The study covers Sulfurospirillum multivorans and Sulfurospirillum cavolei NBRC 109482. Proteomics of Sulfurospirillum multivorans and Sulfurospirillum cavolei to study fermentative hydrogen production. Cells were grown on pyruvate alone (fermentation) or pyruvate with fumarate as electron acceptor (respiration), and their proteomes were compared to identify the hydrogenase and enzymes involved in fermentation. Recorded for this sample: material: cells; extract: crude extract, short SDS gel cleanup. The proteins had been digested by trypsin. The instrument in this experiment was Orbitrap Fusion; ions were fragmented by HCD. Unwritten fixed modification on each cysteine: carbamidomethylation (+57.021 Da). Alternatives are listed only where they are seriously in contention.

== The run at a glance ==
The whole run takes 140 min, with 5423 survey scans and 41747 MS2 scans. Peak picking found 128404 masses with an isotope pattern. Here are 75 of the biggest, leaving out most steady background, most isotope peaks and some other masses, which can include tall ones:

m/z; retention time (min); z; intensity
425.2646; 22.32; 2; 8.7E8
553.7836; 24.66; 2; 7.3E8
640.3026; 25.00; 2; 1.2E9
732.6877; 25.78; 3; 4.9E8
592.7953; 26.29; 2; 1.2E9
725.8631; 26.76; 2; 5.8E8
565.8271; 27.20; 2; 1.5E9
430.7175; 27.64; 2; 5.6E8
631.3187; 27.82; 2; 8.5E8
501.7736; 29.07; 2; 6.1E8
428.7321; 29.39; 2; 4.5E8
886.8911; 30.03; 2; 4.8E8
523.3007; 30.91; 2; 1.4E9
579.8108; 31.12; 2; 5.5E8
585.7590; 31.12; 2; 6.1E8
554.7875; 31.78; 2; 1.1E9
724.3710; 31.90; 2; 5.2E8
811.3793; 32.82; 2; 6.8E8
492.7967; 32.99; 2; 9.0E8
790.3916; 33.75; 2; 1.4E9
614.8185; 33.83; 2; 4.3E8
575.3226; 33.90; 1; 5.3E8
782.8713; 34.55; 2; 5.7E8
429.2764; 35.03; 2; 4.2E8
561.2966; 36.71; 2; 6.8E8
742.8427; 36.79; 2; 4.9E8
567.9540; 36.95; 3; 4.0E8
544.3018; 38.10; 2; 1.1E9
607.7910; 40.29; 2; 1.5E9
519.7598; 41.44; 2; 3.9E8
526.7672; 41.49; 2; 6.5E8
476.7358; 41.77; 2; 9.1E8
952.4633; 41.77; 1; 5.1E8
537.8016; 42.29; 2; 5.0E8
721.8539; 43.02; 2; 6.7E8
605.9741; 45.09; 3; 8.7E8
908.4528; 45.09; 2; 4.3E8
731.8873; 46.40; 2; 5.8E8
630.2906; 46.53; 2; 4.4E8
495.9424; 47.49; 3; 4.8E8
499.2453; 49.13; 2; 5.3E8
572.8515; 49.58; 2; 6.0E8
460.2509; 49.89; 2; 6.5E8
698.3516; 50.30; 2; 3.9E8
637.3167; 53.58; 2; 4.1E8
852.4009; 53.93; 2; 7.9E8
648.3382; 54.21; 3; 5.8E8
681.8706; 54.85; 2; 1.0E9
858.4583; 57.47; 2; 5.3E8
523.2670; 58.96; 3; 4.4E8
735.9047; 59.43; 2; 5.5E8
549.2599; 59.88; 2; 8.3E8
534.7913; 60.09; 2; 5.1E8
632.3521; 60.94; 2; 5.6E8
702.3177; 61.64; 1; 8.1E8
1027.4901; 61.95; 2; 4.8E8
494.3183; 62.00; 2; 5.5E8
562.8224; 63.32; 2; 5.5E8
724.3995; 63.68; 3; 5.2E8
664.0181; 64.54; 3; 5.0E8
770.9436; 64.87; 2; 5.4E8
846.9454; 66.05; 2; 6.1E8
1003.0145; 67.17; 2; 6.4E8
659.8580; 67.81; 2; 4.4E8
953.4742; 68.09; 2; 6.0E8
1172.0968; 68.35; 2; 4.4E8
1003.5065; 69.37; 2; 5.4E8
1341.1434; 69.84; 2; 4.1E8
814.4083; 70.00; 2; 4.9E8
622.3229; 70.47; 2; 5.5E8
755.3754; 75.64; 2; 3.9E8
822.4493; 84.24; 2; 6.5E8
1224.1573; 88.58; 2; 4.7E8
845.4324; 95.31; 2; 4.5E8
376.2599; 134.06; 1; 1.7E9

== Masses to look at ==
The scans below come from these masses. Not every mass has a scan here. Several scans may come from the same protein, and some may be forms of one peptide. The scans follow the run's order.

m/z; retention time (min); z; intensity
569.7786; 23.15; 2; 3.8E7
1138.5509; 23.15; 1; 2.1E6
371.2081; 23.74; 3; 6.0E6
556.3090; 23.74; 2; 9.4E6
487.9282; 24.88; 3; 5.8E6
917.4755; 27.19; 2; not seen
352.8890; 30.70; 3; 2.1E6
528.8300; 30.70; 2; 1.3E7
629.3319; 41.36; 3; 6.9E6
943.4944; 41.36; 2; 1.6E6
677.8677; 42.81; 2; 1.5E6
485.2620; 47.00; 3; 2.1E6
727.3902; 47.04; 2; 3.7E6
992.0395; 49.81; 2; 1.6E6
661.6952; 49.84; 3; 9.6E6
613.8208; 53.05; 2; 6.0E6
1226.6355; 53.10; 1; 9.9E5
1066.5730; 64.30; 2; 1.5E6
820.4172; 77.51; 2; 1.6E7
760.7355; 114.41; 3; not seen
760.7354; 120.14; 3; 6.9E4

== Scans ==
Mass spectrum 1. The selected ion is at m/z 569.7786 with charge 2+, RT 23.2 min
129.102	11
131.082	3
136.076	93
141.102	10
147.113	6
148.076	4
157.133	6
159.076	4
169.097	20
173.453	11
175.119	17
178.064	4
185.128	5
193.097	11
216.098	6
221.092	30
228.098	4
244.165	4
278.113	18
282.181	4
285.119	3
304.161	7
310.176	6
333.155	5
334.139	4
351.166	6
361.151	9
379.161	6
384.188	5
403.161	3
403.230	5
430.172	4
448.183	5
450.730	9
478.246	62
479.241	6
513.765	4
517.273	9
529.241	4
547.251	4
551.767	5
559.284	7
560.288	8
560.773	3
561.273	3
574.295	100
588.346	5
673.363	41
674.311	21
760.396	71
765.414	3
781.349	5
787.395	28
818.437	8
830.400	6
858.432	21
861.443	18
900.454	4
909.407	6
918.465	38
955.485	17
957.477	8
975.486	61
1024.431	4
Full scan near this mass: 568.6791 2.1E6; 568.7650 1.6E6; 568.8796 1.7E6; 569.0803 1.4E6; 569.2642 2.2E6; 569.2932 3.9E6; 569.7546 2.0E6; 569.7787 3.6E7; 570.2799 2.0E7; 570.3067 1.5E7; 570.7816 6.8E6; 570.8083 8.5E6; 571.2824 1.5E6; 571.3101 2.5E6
Identified fragments: y5+ (574.295), imm Y (136.076), y7+ (760.396), y10+ (975.486), y6+ (673.363), y9+ (918.465), b2+ (221.092), b3+ (278.113), y8+ (861.443), y1+ (175.119), a2+ (193.097), b4-H2O+ (361.151), y4+ (517.273), y9-H2O++ (450.730), y10-H2O+ (957.477), y2+ (304.161), a4+ (351.166), int. GGT (216.098), y10-H2O++ (479.241), b4+ (379.161), b5-H2O+ (448.183), y3+ (403.230), b6-H2O+ (547.251), y9-H2O+ (900.454), int. GT (159.076), prec-H2O++ isotope (561.273), prec-H2O++ (560.773), int. GT-CO (131.082)
Peptide call: YGGTSVGNVER
Reliability: confident
From: Aspartokinase (lysC, A0AA86AMN3)
Apparently also in the isolation window: IAPAIDSNNPK, 2+, precursor 570.31. Ions: y1+ (147.113), b2+ (185.128), y2+ (244.165), b3+ (282.181), y5+ (559.284), y6+ (674.311), y7+ (787.395), y8+ (858.432), y9+ (955.485)

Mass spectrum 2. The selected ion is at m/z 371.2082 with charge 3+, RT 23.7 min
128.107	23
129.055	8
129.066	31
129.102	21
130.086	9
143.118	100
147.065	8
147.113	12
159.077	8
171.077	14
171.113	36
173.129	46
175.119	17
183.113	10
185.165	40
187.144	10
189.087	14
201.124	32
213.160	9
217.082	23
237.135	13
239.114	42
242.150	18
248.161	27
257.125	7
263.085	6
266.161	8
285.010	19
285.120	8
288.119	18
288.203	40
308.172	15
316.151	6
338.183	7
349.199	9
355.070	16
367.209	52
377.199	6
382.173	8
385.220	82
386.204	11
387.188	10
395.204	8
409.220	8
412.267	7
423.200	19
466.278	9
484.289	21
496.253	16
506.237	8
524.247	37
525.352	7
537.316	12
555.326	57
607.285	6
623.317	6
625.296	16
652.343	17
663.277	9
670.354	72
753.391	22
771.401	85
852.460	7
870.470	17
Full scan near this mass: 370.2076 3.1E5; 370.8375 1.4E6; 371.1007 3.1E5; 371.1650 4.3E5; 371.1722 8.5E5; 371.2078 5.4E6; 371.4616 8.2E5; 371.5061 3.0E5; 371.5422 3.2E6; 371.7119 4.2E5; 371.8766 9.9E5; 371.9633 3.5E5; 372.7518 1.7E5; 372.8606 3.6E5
Identified fragments: int. GI-CO (143.118), y7+ (771.401), y3+ (385.220), y6+ (670.354), y5+ (555.326), y3-H2O+ (367.209), int. VT-CO (173.129), int. HT (239.114), int. IV-CO (185.165), int. GI (171.113), int. VT (201.124), b2+ (129.066), y2+ (248.161), int. TD (217.082), y7-H2O+ (753.391), y1-H2O+ (129.102), y4+ (484.289), int. DAVH (423.200), b3+ (242.150), int. TDA (288.119), y6-H2O+ (652.343), y8+ (870.470), int. AVH (308.172), int. TD-CO (189.087), int. VH (237.135), y1+ (147.113), y5-H2O+ (537.316), y7++ (386.204), int. VTDA (387.188), int. VT-H2O (183.113), int. IV (213.160), y4-H2O+ (466.278), y1-NH3+ (130.086), int. AVHT (409.220), y8-H2O+ (852.460), int. VHT (338.183), y7-H2O++ (377.199), int. VTD (316.151)
Peptide call: AGIVTDAVHTK
Reliability: confident
From: Aspartokinase (lysC, A0AA86AMN3)

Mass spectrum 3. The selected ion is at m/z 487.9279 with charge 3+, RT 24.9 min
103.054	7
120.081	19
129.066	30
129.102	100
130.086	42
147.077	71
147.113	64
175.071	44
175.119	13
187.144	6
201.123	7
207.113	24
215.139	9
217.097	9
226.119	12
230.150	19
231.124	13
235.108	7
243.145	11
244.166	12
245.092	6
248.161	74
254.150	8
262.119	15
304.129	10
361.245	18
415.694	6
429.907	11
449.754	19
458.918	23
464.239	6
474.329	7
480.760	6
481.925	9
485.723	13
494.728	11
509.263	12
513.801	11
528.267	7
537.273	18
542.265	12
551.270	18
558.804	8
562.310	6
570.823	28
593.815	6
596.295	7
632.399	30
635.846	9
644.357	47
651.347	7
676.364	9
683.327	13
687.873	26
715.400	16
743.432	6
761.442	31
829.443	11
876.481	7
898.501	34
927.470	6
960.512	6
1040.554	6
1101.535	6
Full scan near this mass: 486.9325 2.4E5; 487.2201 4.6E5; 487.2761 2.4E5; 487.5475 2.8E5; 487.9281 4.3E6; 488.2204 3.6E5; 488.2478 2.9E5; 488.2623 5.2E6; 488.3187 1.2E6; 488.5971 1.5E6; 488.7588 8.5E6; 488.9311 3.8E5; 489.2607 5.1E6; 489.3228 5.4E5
Identified fragments: y1-H2O+ (129.102), y2+ (248.161), a2+ (147.077), y1+ (147.113), y11++ (644.357), b2+ (175.071), y1-NH3+ (130.086), y8+ (898.501), y7+ (761.442), y6+ (632.399), y10++ (570.823), y12++ (687.873), int. SF-CO (207.113), y12+++ (458.918), y8++ (449.754), y2-H2O+ (230.150), imm F (120.081), y3+ (361.245), b10++ (551.270), int. FN (262.119), b6-H2O+ (683.327), b9-H2O++ (485.723), b10-H2O++ (542.265), b9++ (494.728), y9++ (513.801), y11+++ (429.907), int. NK (243.145), b3-H2O+ (304.129), int. SF-H2O (217.097), y11-NH3++ (635.846), prec-H2O+++ (481.925), int. TL (215.139), y4+ (474.329), int. SF (235.108), y10-NH3++ (562.310), int. TL-CO (187.144), b7++ (415.694), y7-H2O+ (743.432), b10+ (1101.535)
Peptide call: SSFNKHEGTLITK
Reliability: confident
From: Aspartokinase (lysC, A0AA86AMN3)

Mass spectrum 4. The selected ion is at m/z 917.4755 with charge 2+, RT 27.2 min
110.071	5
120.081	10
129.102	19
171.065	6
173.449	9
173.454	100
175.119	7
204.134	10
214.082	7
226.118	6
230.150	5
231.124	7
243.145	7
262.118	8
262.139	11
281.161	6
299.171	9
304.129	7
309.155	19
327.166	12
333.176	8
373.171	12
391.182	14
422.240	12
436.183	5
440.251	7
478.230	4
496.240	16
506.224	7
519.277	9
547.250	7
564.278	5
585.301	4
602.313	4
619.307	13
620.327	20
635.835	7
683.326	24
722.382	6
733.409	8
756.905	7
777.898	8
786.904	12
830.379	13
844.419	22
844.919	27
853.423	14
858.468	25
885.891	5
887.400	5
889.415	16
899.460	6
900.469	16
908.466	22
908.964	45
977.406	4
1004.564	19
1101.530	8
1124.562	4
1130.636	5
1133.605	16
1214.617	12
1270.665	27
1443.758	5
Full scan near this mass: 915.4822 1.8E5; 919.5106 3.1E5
Relative to scan 3, the neutral mass is about 372.17 Da heavier. The peaks in common include scan 3's b10+. Shifted by that mass: that scan's y1+ to 519.277 (y4+ here), y2+ to 620.327 (y5+ here), y3+ to 733.409 (y6+ here), y6+ to 1004.564 (y9+ here), y7+ to 1133.605 (y10+ here).
Identified fragments: prec-NH3++ (908.964), b15++ isotope (844.919), y11+ (1270.665), b6-H2O+ (683.326), b15++ (844.419), prec-H2O++ (908.466), y5+ (620.327), y1-H2O+ (129.102), y9+ (1004.564), y10+ (1133.605), y3+ (391.182), b7+ (830.379), b14++ (786.904), y3-H2O+ (373.171), b11+ (1214.617), y2+ (262.139), imm F (120.081), y4+ (519.277), int. FN (262.118), b10+ (1101.530), y6+ (733.409), b14-H2O++ (777.898), b5-NH3+ (547.250), int. NK (243.145), y13++ (756.905), b3-H2O+ (304.129), y11++ (635.835), b13++ (722.382), b4+ (436.183), imm H (110.071), b8+ (887.400), b13+ (1443.758), int. TK (230.150), b5+ (564.278), y5-H2O+ (602.313)
Peptide call: SSFNKHEGTLITKEDK
Reliability: confident
From: Aspartokinase (lysC, A0AA86AMN3)

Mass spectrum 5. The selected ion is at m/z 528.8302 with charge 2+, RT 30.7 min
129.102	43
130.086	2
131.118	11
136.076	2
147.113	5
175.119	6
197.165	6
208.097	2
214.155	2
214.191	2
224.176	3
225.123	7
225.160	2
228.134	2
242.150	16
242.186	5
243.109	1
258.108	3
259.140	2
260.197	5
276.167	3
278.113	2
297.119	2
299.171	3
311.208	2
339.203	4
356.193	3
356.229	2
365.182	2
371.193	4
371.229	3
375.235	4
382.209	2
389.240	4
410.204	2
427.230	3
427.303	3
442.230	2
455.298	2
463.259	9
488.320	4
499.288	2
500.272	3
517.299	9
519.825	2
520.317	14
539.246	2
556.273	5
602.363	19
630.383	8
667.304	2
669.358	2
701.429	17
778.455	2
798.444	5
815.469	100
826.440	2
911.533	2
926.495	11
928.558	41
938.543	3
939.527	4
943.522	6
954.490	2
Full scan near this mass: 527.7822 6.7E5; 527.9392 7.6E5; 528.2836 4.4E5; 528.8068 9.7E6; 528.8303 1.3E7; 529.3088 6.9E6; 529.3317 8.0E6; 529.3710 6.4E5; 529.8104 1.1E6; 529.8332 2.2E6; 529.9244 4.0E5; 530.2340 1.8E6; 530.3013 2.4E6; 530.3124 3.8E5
Identified fragments: y7+ (815.469), y8+ (928.558), y5+ (602.363), y6+ (701.429), prec-NH3++ (520.317), y1+ (175.119), b2+ (242.186), y7-NH3+ (798.444), y4+ (488.320), b3-NH3+ (339.203), y3+ (375.235), b2-H2O+ (224.176), y2+ (276.167), a4+ (427.303), prec-H2O++ (519.825), b2-NH3+ (225.160), b3+ (356.229), b4+ (455.298), y2-NH3+ (259.140), int. LN (228.134), a2+ (214.191), y8-NH3+ (911.533)
Peptide call: KLNVNLVTR
Reliability: confident
From: Aspartokinase (lysC, A0AA86AMN3)
Apparently also in the isolation window: IQNAIQEIK, 2+, precursor 528.81. Ions: y1+ (147.113), b2+ (242.150), y2+ (260.197), b3+ (356.193), y3+ (389.240), b4+ (427.230), y4+ (517.299), y5+ (630.383), y8+ (943.522)

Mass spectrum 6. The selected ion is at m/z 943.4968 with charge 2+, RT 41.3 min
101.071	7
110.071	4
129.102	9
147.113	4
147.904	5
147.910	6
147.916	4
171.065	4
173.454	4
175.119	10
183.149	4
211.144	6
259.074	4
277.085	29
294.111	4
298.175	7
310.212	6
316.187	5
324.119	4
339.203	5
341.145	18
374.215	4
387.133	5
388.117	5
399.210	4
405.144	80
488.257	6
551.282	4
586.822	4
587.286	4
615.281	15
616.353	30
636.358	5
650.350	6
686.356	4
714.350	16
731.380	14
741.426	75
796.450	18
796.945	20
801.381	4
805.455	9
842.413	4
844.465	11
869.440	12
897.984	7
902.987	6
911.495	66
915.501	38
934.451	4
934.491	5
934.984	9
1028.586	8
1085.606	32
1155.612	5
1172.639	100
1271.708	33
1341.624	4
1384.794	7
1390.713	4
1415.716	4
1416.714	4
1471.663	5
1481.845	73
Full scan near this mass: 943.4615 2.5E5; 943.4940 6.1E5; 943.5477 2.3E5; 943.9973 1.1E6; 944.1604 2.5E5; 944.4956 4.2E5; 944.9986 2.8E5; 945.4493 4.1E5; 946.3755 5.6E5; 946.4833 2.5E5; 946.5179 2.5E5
Identified fragments: y11+ (1172.639), b3+ (405.144), y14++ (741.426), y14+ (1481.845), prec-CH4SO++ (911.495), y8+ (915.501), y12+ (1271.708), y10+ (1085.606), y5+ (616.353), b2+ (277.085), y15-NH3++ (796.945), b3-CH4SO+ (341.145), y15-H2O++ (796.450), b6+ (714.350), b5+ (615.281), y6+ (731.380), y7+ (844.465), y1+ (175.119), y15++ (805.455), prec-NH3++ (934.984), y9+ (1028.586), imm Q (101.071), y13+ (1384.794), b6-CH4SO+ (650.350), y4+ (488.257), int. PL (211.144), int. PLV (310.212), prec-H2O++ (934.491), b3-H2O+ (387.133), y12++ (636.358), b11+ (1155.612), int. QPL (339.203), b3-NH3+ (388.117), a6+ (686.356), b7+ (801.381), a5+ (587.286), y3+ (374.215), b5-CH4SO+ (551.282), y11++ (586.822), b2-H2O+ (259.074), int. PL-CO (183.149)
Peptide call: M(+15.99)EQPLVSGIALDKNQAR
Reliability: confident
From: Aspartokinase (lysC, A0AA86AMN3)

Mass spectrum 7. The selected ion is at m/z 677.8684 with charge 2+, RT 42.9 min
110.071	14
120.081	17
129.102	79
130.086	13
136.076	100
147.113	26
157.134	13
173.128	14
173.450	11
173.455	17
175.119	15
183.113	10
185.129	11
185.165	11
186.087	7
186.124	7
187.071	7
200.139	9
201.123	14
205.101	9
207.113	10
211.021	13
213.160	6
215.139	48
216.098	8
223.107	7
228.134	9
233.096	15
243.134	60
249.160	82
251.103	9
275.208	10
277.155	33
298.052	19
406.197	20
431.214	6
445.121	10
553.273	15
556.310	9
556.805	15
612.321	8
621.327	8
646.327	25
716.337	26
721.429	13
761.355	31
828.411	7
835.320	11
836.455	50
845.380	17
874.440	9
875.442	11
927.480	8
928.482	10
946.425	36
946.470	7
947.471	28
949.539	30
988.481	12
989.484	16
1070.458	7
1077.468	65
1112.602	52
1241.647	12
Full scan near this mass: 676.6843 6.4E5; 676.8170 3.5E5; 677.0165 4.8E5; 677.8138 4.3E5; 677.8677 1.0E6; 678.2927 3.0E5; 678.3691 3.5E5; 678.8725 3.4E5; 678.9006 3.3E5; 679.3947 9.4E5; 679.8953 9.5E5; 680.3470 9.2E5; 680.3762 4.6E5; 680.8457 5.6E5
Identified fragments: imm Y (136.076), y1-H2O+ (129.102), b2+ (243.134), y9+ (1112.602), y7+ (836.455), a2+ (215.139), y8+ (949.539), y1+ (147.113), b3+ (406.197), y9++ (556.805), y6+ (721.429), y1-NH3+ (130.086), y10+ (1241.647), y2+ (275.208), y10++ (621.327), y10-H2O++ (612.321), int. IDTT (431.214)
Peptide call: IEYIDTTLMKK
Reliability: confident
From: Aspartokinase (lysC, A0AA86AMN3)
Apparently also in the isolation window: YIMTEYGTGYR, 2+, precursor 677.31. Ions: y1+ (175.119), b2+ (277.155), y5+ (553.273), y6+ (716.337), y7+ (845.380), y8+ (946.425), y9+ (1077.468)

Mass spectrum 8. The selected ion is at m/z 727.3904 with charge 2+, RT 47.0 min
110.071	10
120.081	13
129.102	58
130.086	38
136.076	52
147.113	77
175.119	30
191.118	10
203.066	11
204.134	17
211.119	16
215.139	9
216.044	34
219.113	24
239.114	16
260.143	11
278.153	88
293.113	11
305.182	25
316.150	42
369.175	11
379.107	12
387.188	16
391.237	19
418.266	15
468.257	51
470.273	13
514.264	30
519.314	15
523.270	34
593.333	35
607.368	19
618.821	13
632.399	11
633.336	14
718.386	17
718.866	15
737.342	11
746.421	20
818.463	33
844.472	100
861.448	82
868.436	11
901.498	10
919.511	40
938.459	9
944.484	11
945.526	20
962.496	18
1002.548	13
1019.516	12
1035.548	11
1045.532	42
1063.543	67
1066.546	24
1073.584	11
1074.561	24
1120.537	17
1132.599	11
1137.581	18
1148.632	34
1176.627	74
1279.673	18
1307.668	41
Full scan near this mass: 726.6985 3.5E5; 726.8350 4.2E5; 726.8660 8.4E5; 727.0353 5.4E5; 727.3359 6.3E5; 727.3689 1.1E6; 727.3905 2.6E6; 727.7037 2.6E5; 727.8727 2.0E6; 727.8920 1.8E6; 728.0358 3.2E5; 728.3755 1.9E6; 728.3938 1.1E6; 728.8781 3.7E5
Identified fragments: y2+ (278.153), b7+ (861.448), y1+ (147.113), b10+ (1176.627), b9+ (1063.543), y1-H2O+ (129.102), imm Y (136.076), b9-H2O+ (1045.532), b11+ (1307.668), y1-NH3+ (130.086), y5+ (593.333), a10+ (1148.632), b9-H2O++ (523.270), b6+ (746.421), y3+ (391.237), a11+ (1279.673), b8+ (962.496), prec-H2O++ (718.386), b2-NH3+ (211.119), b5+ (633.336), b4+ (470.273), int. EY (293.113), b8-H2O+ (944.484), a9+ (1035.548), y2-H2O+ (260.143), int. TL (215.139)
Peptide call: ARIEYIDTTLMK
Reliability: confident
From: Aspartokinase (lysC, A0AA86AMN3)

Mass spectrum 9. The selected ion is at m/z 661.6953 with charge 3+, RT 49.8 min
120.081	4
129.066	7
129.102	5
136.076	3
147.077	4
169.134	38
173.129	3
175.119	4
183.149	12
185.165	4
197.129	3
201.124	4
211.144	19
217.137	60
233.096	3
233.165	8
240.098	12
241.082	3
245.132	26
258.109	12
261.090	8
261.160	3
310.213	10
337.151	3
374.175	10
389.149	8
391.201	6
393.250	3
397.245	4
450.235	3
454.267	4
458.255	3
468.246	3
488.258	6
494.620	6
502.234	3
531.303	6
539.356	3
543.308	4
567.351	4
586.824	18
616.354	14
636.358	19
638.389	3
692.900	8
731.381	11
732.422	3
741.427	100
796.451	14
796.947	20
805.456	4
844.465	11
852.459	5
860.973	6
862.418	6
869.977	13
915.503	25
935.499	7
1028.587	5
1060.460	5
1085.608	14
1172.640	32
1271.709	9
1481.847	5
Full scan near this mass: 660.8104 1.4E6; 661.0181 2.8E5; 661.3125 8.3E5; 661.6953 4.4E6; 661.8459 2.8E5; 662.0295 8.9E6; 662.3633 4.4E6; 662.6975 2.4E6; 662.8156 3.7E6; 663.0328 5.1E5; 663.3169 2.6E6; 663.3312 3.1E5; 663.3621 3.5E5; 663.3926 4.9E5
Relative to scan 6, this peptide measures about 97.09 Da heavier. Shared peaks include scan 6's y10+, y11+, y11++, y12+, y12++, y14+, y14++ and y15++. Moved by the same mass: that scan's b2+ to 374.175 (b3+ here), b3+ to 502.234 (b4+ here).
Identified fragments: y14++ (741.427), a2+ (217.137), y11+ (1172.640), b2+ (245.132), y8+ (915.503), y15-NH3++ (796.947), int. PL (211.144), y12++ (636.358), y11++ (586.824), y5+ (616.354), y15-H2O++ (796.451), y10+ (1085.608), y16++ (869.977), int. EQ (258.109), int. PL-CO (183.149), int. EQ-H2O (240.098), y7+ (844.465), y6+ (731.381), int. PLV (310.213), b3+ (374.175), y12+ (1271.709), int. ME (261.090), int. MEQ (389.149), y13++ (692.900), y17++ (935.499), y16-H2O++ (860.973), y4+ (488.258), y9+ (1028.587), y14+ (1481.847), y10++ (543.308), y15++ (805.456), int. PLVSG (454.267), y1+ (175.119), int. PLVS (397.245), int. PLVSGI (567.351), int. ME-CO (233.096), y14-H2O++ (732.422), int. EQPL (468.246), b4+ (502.234), y8++ (458.255)
Peptide call: IMEQPLVSGIALDKNQAR
Reliability: confident
From: Aspartokinase (lysC, A0AA86AMN3)

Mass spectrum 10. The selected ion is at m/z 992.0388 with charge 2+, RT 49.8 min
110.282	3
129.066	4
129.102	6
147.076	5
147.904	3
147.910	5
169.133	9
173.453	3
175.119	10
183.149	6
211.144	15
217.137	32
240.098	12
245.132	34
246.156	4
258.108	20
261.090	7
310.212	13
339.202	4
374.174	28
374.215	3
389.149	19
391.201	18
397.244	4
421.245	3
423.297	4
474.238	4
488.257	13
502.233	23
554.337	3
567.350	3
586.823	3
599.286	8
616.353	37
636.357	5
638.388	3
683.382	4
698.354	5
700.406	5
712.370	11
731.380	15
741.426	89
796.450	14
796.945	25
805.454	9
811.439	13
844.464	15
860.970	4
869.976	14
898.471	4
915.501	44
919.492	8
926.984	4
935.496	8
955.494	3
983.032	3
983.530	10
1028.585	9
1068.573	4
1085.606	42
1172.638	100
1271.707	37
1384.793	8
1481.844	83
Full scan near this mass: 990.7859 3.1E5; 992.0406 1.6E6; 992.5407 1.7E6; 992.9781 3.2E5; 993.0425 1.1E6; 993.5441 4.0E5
Same neutral mass as scan 9, in a different charge state and at about the same time. Recurring here: scan 9's y11++, y12+, y12++, y14+, y14++, y15++, y16++ and y17++.
Identified fragments: y11+ (1172.638), y14++ (741.426), y14+ (1481.844), y8+ (915.501), y10+ (1085.606), y5+ (616.353), y12+ (1271.707), b2+ (245.132), a2+ (217.137), b3+ (374.174), y15-NH3++ (796.945), b4+ (502.233), int. EQ (258.108), int. MEQ (389.149), y7+ (844.464), y6+ (731.380), int. PL (211.144), y16++ (869.976), y15-H2O++ (796.450), int. PLV (310.212), b7+ (811.439), y4+ (488.257), int. EQ-H2O (240.098), b6+ (712.370), prec-NH3++ (983.530), y1+ (175.119), y15++ (805.454), y9+ (1028.585), y13+ (1384.793), y17++ (935.496), b5+ (599.286), int. ME (261.090), int. PL-CO (183.149), y12++ (636.357), int. QPL (339.202), b10+ (1068.573), int. PLVS (397.244), b8+ (898.471), y2+ (246.156), a4+ (474.238), y16-H2O++ (860.970), y17-NH3++ (926.984), int. PLVSGI (567.350), y11++ (586.823), b9+ (955.494), y3+ (374.215), prec-H2O++ (983.032)
Peptide call: IMEQPLVSGIALDKNQAR
Reliability: confident
From: Aspartokinase (lysC, A0AA86AMN3)

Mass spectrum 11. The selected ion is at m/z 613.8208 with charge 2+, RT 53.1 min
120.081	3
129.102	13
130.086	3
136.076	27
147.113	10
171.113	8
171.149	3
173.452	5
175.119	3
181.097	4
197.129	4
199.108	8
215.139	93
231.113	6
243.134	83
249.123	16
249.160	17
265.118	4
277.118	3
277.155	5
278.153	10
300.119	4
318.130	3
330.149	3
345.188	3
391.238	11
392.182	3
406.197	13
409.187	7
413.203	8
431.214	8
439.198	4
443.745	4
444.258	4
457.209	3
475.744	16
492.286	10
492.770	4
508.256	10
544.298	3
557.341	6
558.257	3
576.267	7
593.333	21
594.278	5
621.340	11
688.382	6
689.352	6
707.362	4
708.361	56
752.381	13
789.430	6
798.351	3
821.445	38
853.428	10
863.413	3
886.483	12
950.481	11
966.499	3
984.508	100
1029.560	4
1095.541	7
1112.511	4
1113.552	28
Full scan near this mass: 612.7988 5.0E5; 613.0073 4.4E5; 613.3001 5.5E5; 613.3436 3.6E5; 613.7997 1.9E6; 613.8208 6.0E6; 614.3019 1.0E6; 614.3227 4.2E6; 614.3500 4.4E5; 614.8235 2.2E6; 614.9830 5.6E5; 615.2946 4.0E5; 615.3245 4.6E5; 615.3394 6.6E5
Relative to scan 7, this peptide measures about 128.10 Da lighter. The peaks in common include scan 7's b2+, b3+ and y1+. Moved by the same mass: scan 7's y6+ to 593.333 (y5+ here), y7+ to 708.361 (y6+ here), y8+ to 821.445 (y7+ here), y9+ to 984.508 (y8+ here), y10+ to 1113.552 (y9+ here).
Identified fragments: y8+ (984.508), a2+ (215.139), b2+ (243.134), y6+ (708.361), y7+ (821.445), y9+ (1113.552), imm Y (136.076), y5+ (593.333), int. YI-CO (249.160), b3+ (406.197), y1-H2O+ (129.102), y3+ (391.238), y2+ (278.153), y4+ (492.286), y1+ (147.113), int. IDTT (431.214), y9-H2O+ (1095.541), int. YI (277.155), int. DTT-H2O (300.119), int. YID (392.182), y1-NH3+ (130.086), int. DTT (318.130), y8-H2O+ (966.499)
Peptide call: IEYIDTTLMK
Reliability: confident
From: Aspartokinase (lysC, A0AA86AMN3)

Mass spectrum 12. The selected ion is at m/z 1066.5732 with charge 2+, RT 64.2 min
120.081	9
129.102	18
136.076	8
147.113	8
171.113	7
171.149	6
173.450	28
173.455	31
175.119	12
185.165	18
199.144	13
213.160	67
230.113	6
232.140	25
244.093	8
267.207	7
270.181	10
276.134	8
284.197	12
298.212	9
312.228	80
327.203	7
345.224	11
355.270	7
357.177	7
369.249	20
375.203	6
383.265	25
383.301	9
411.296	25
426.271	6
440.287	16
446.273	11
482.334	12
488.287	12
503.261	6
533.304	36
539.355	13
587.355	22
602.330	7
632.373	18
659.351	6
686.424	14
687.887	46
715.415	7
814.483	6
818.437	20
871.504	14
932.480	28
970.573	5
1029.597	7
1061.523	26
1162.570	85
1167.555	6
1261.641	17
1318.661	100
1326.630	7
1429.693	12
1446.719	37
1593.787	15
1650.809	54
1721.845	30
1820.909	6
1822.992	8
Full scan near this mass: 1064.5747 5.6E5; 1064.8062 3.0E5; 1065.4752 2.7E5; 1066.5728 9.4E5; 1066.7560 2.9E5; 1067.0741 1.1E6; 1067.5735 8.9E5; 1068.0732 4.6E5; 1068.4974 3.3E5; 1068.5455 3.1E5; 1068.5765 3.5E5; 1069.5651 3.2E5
Identified fragments: y13+ (1318.661), y11+ (1162.570), b3+ (312.228), b2+ (213.160), y16+ (1650.809), y14+ (1446.719), y5+ (533.304), y17+ (1721.845), y9+ (932.480), y10+ (1061.523), b4+ (411.296), y2+ (232.140), int. VVVA (369.249), y8+ (818.437), a2+ (185.165), y6+ (632.373), y12+ (1261.641), y15+ (1593.787), b9+ (871.504), b7+ (686.424), int. VV (199.144), b6+ (539.355), b5+ (482.334), y1+ (175.119), y14-NH3+ (1429.693), y4+ (446.273), y3+ (345.224), int. VVA (270.181), imm F (120.081), a4+ (383.301), int. VVV (298.212), int. EN (244.093), int. FQ (276.134), int. VA (171.113), int. VVAG (327.203), y18+ (1820.909), int. VV-CO (171.149), int. VAGF (375.203), b8+ (814.483), b10+ (970.573)
Peptide call: IVVVAGFQGVTENGEVSTLGR
Reliability: confident
From: Aspartokinase (lysC, A0AA86AMN3)

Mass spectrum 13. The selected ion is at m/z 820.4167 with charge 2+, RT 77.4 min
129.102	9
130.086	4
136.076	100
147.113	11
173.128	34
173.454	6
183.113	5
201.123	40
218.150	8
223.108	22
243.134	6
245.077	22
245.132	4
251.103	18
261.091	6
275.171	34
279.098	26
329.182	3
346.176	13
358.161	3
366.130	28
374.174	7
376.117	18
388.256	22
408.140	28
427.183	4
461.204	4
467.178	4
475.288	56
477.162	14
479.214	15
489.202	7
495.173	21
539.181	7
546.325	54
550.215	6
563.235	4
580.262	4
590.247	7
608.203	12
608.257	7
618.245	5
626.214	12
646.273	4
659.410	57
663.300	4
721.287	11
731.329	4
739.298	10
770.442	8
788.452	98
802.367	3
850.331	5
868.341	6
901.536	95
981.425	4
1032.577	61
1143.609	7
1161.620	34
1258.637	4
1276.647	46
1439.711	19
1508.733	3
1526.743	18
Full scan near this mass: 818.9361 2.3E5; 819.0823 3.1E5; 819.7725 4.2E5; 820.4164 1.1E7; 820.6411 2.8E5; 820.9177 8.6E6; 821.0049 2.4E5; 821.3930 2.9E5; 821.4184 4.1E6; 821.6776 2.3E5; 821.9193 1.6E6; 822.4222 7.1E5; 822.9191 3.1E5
Identified fragments: imm Y (136.076), y8+ (788.452), y9+ (901.536), y10+ (1032.577), y7+ (659.410), y5+ (475.288), y6+ (546.325), y12+ (1276.647), b2+ (201.123), y3+ (275.171), y11+ (1161.620), a2+ (173.128), int. YDE (408.140), int. SYD (366.130), int. YD (279.098), int. SY-CO (223.108), int. DE (245.077), y4+ (388.256), int. SYDE (495.173), y13+ (1439.711), int. DEM (376.117), int. SY (251.103), y14+ (1526.743), b4+ (479.214), b3-H2O+ (346.176), b6-H2O+ (721.287), y1+ (147.113), b6+ (739.298), y1-H2O+ (129.102), y8-H2O+ (770.442), y2+ (218.150), int. YDEM (539.181), b5-H2O+ (590.247), b5+ (608.257), int. EML (374.174), y11-H2O+ (1143.609), int. DEML (489.202), int. LE (243.134), int. EM (261.091), b2-H2O+ (183.113), y1-NH3+ (130.086), a5+ (580.262), b8+ (981.425), b4-H2O+ (461.204), int. ML (245.132), y12-H2O+ (1258.637), int. ASLG (329.182), y14-H2O+ (1508.733)
Peptide call: ISYDEMLELASLGAK
Reliability: confident
From: Aspartokinase (lysC, A0AA86AMN3)

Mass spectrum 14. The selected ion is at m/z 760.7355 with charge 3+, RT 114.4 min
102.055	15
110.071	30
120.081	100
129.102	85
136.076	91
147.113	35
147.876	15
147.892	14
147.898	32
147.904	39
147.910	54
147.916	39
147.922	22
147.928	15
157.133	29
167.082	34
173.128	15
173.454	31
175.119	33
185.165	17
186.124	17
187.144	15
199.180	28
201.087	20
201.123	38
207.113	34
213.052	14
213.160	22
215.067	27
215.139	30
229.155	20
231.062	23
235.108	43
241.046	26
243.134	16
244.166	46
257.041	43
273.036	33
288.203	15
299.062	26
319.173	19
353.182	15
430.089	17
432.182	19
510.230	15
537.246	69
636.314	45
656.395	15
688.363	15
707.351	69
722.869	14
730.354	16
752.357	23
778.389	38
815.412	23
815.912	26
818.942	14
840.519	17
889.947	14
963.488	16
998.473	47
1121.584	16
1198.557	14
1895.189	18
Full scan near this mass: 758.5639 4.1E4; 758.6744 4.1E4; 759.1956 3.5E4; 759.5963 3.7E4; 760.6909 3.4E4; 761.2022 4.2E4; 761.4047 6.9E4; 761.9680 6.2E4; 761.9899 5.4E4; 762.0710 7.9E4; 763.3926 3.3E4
Identified fragments: imm Y (136.076), y7+ (707.351), y5+ (537.246), y10+ (998.473), y6+ (636.314), b2+ (201.123), y8+ (778.389), y1+ (175.119), y3+ (319.173), b9+ (840.519), b7+ (656.395), a2+ (173.128), imm E (102.055), y12+ (1198.557)
Peptide call: VTSALLAIALEAEGYAAVSMSGR
Reliability: confident
From: Aspartokinase (lysC, A0AA86AMN3)

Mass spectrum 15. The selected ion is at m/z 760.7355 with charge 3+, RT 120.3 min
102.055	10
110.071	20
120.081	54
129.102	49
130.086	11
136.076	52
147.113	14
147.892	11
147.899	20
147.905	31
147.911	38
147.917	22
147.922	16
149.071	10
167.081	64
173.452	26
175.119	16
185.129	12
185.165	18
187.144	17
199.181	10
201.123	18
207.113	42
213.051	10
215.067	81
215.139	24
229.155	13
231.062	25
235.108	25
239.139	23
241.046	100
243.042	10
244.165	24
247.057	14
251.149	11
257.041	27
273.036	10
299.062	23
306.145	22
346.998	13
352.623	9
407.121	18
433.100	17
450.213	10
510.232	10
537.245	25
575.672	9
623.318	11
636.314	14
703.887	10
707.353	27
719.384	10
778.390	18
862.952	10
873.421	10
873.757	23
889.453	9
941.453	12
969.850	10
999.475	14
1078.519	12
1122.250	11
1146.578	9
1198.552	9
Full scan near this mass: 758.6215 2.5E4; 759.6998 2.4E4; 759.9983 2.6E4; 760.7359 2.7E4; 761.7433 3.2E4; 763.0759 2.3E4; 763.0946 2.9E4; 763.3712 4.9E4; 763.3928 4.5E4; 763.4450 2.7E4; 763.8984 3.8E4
Same precursor as scan 14, but 6 min later. Recurring here: that scan's b2+, y1+, y5+, y6+, y7+, y8+ and y12+.
Identified fragments: imm Y (136.076), y7+ (707.353), y5+ (537.245), b2+ (201.123), y8+ (778.390), y1+ (175.119), y6+ (636.314), y9+ (941.453), y4+ (450.213), imm E (102.055), y12+ (1198.552)
Peptide call: VTSALLAIALEAEGYAAVSMSGR
Reliability: fairly confident
From: Aspartokinase (lysC, A0AA86AMN3)

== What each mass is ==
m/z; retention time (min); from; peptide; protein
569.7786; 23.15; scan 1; YGGTSVGNVER; lysC
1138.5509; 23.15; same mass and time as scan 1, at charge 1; YGGTSVGNVER; lysC
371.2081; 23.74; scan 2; AGIVTDAVHTK; lysC
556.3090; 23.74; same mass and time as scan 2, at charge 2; AGIVTDAVHTK; lysC
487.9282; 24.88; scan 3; SSFNKHEGTLITK; lysC
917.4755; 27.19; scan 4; SSFNKHEGTLITKEDK; lysC
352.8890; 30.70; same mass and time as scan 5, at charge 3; KLNVNLVTR; lysC
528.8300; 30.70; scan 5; KLNVNLVTR; lysC
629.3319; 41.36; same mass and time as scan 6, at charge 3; M(+15.99)EQPLVSGIALDKNQAR; lysC
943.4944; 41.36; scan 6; M(+15.99)EQPLVSGIALDKNQAR; lysC
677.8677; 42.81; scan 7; IEYIDTTLMKK; lysC
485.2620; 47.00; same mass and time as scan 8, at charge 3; ARIEYIDTTLMK; lysC
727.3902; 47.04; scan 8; ARIEYIDTTLMK; lysC
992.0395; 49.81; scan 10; IMEQPLVSGIALDKNQAR; lysC
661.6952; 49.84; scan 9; IMEQPLVSGIALDKNQAR; lysC
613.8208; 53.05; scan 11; IEYIDTTLMK; lysC
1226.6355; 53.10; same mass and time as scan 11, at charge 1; IEYIDTTLMK; lysC
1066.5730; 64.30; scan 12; IVVVAGFQGVTENGEVSTLGR; lysC
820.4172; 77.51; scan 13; ISYDEMLELASLGAK; lysC
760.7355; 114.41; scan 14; VTSALLAIALEAEGYAAVSMSGR; lysC
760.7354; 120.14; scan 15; VTSALLAIALEAEGYAAVSMSGR; lysC

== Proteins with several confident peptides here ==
- Scans 1, 2, 3, 4, 5, 6, 7, 8, 9, 10, 11, 12, 13, 14 and 15: 13 peptides of Aspartokinase (lysC, A0AA86AMN3). These scans cover residues 7-17, 75-97, 99-122, 129-149, 194-208 and 220-262 of its 400 residues.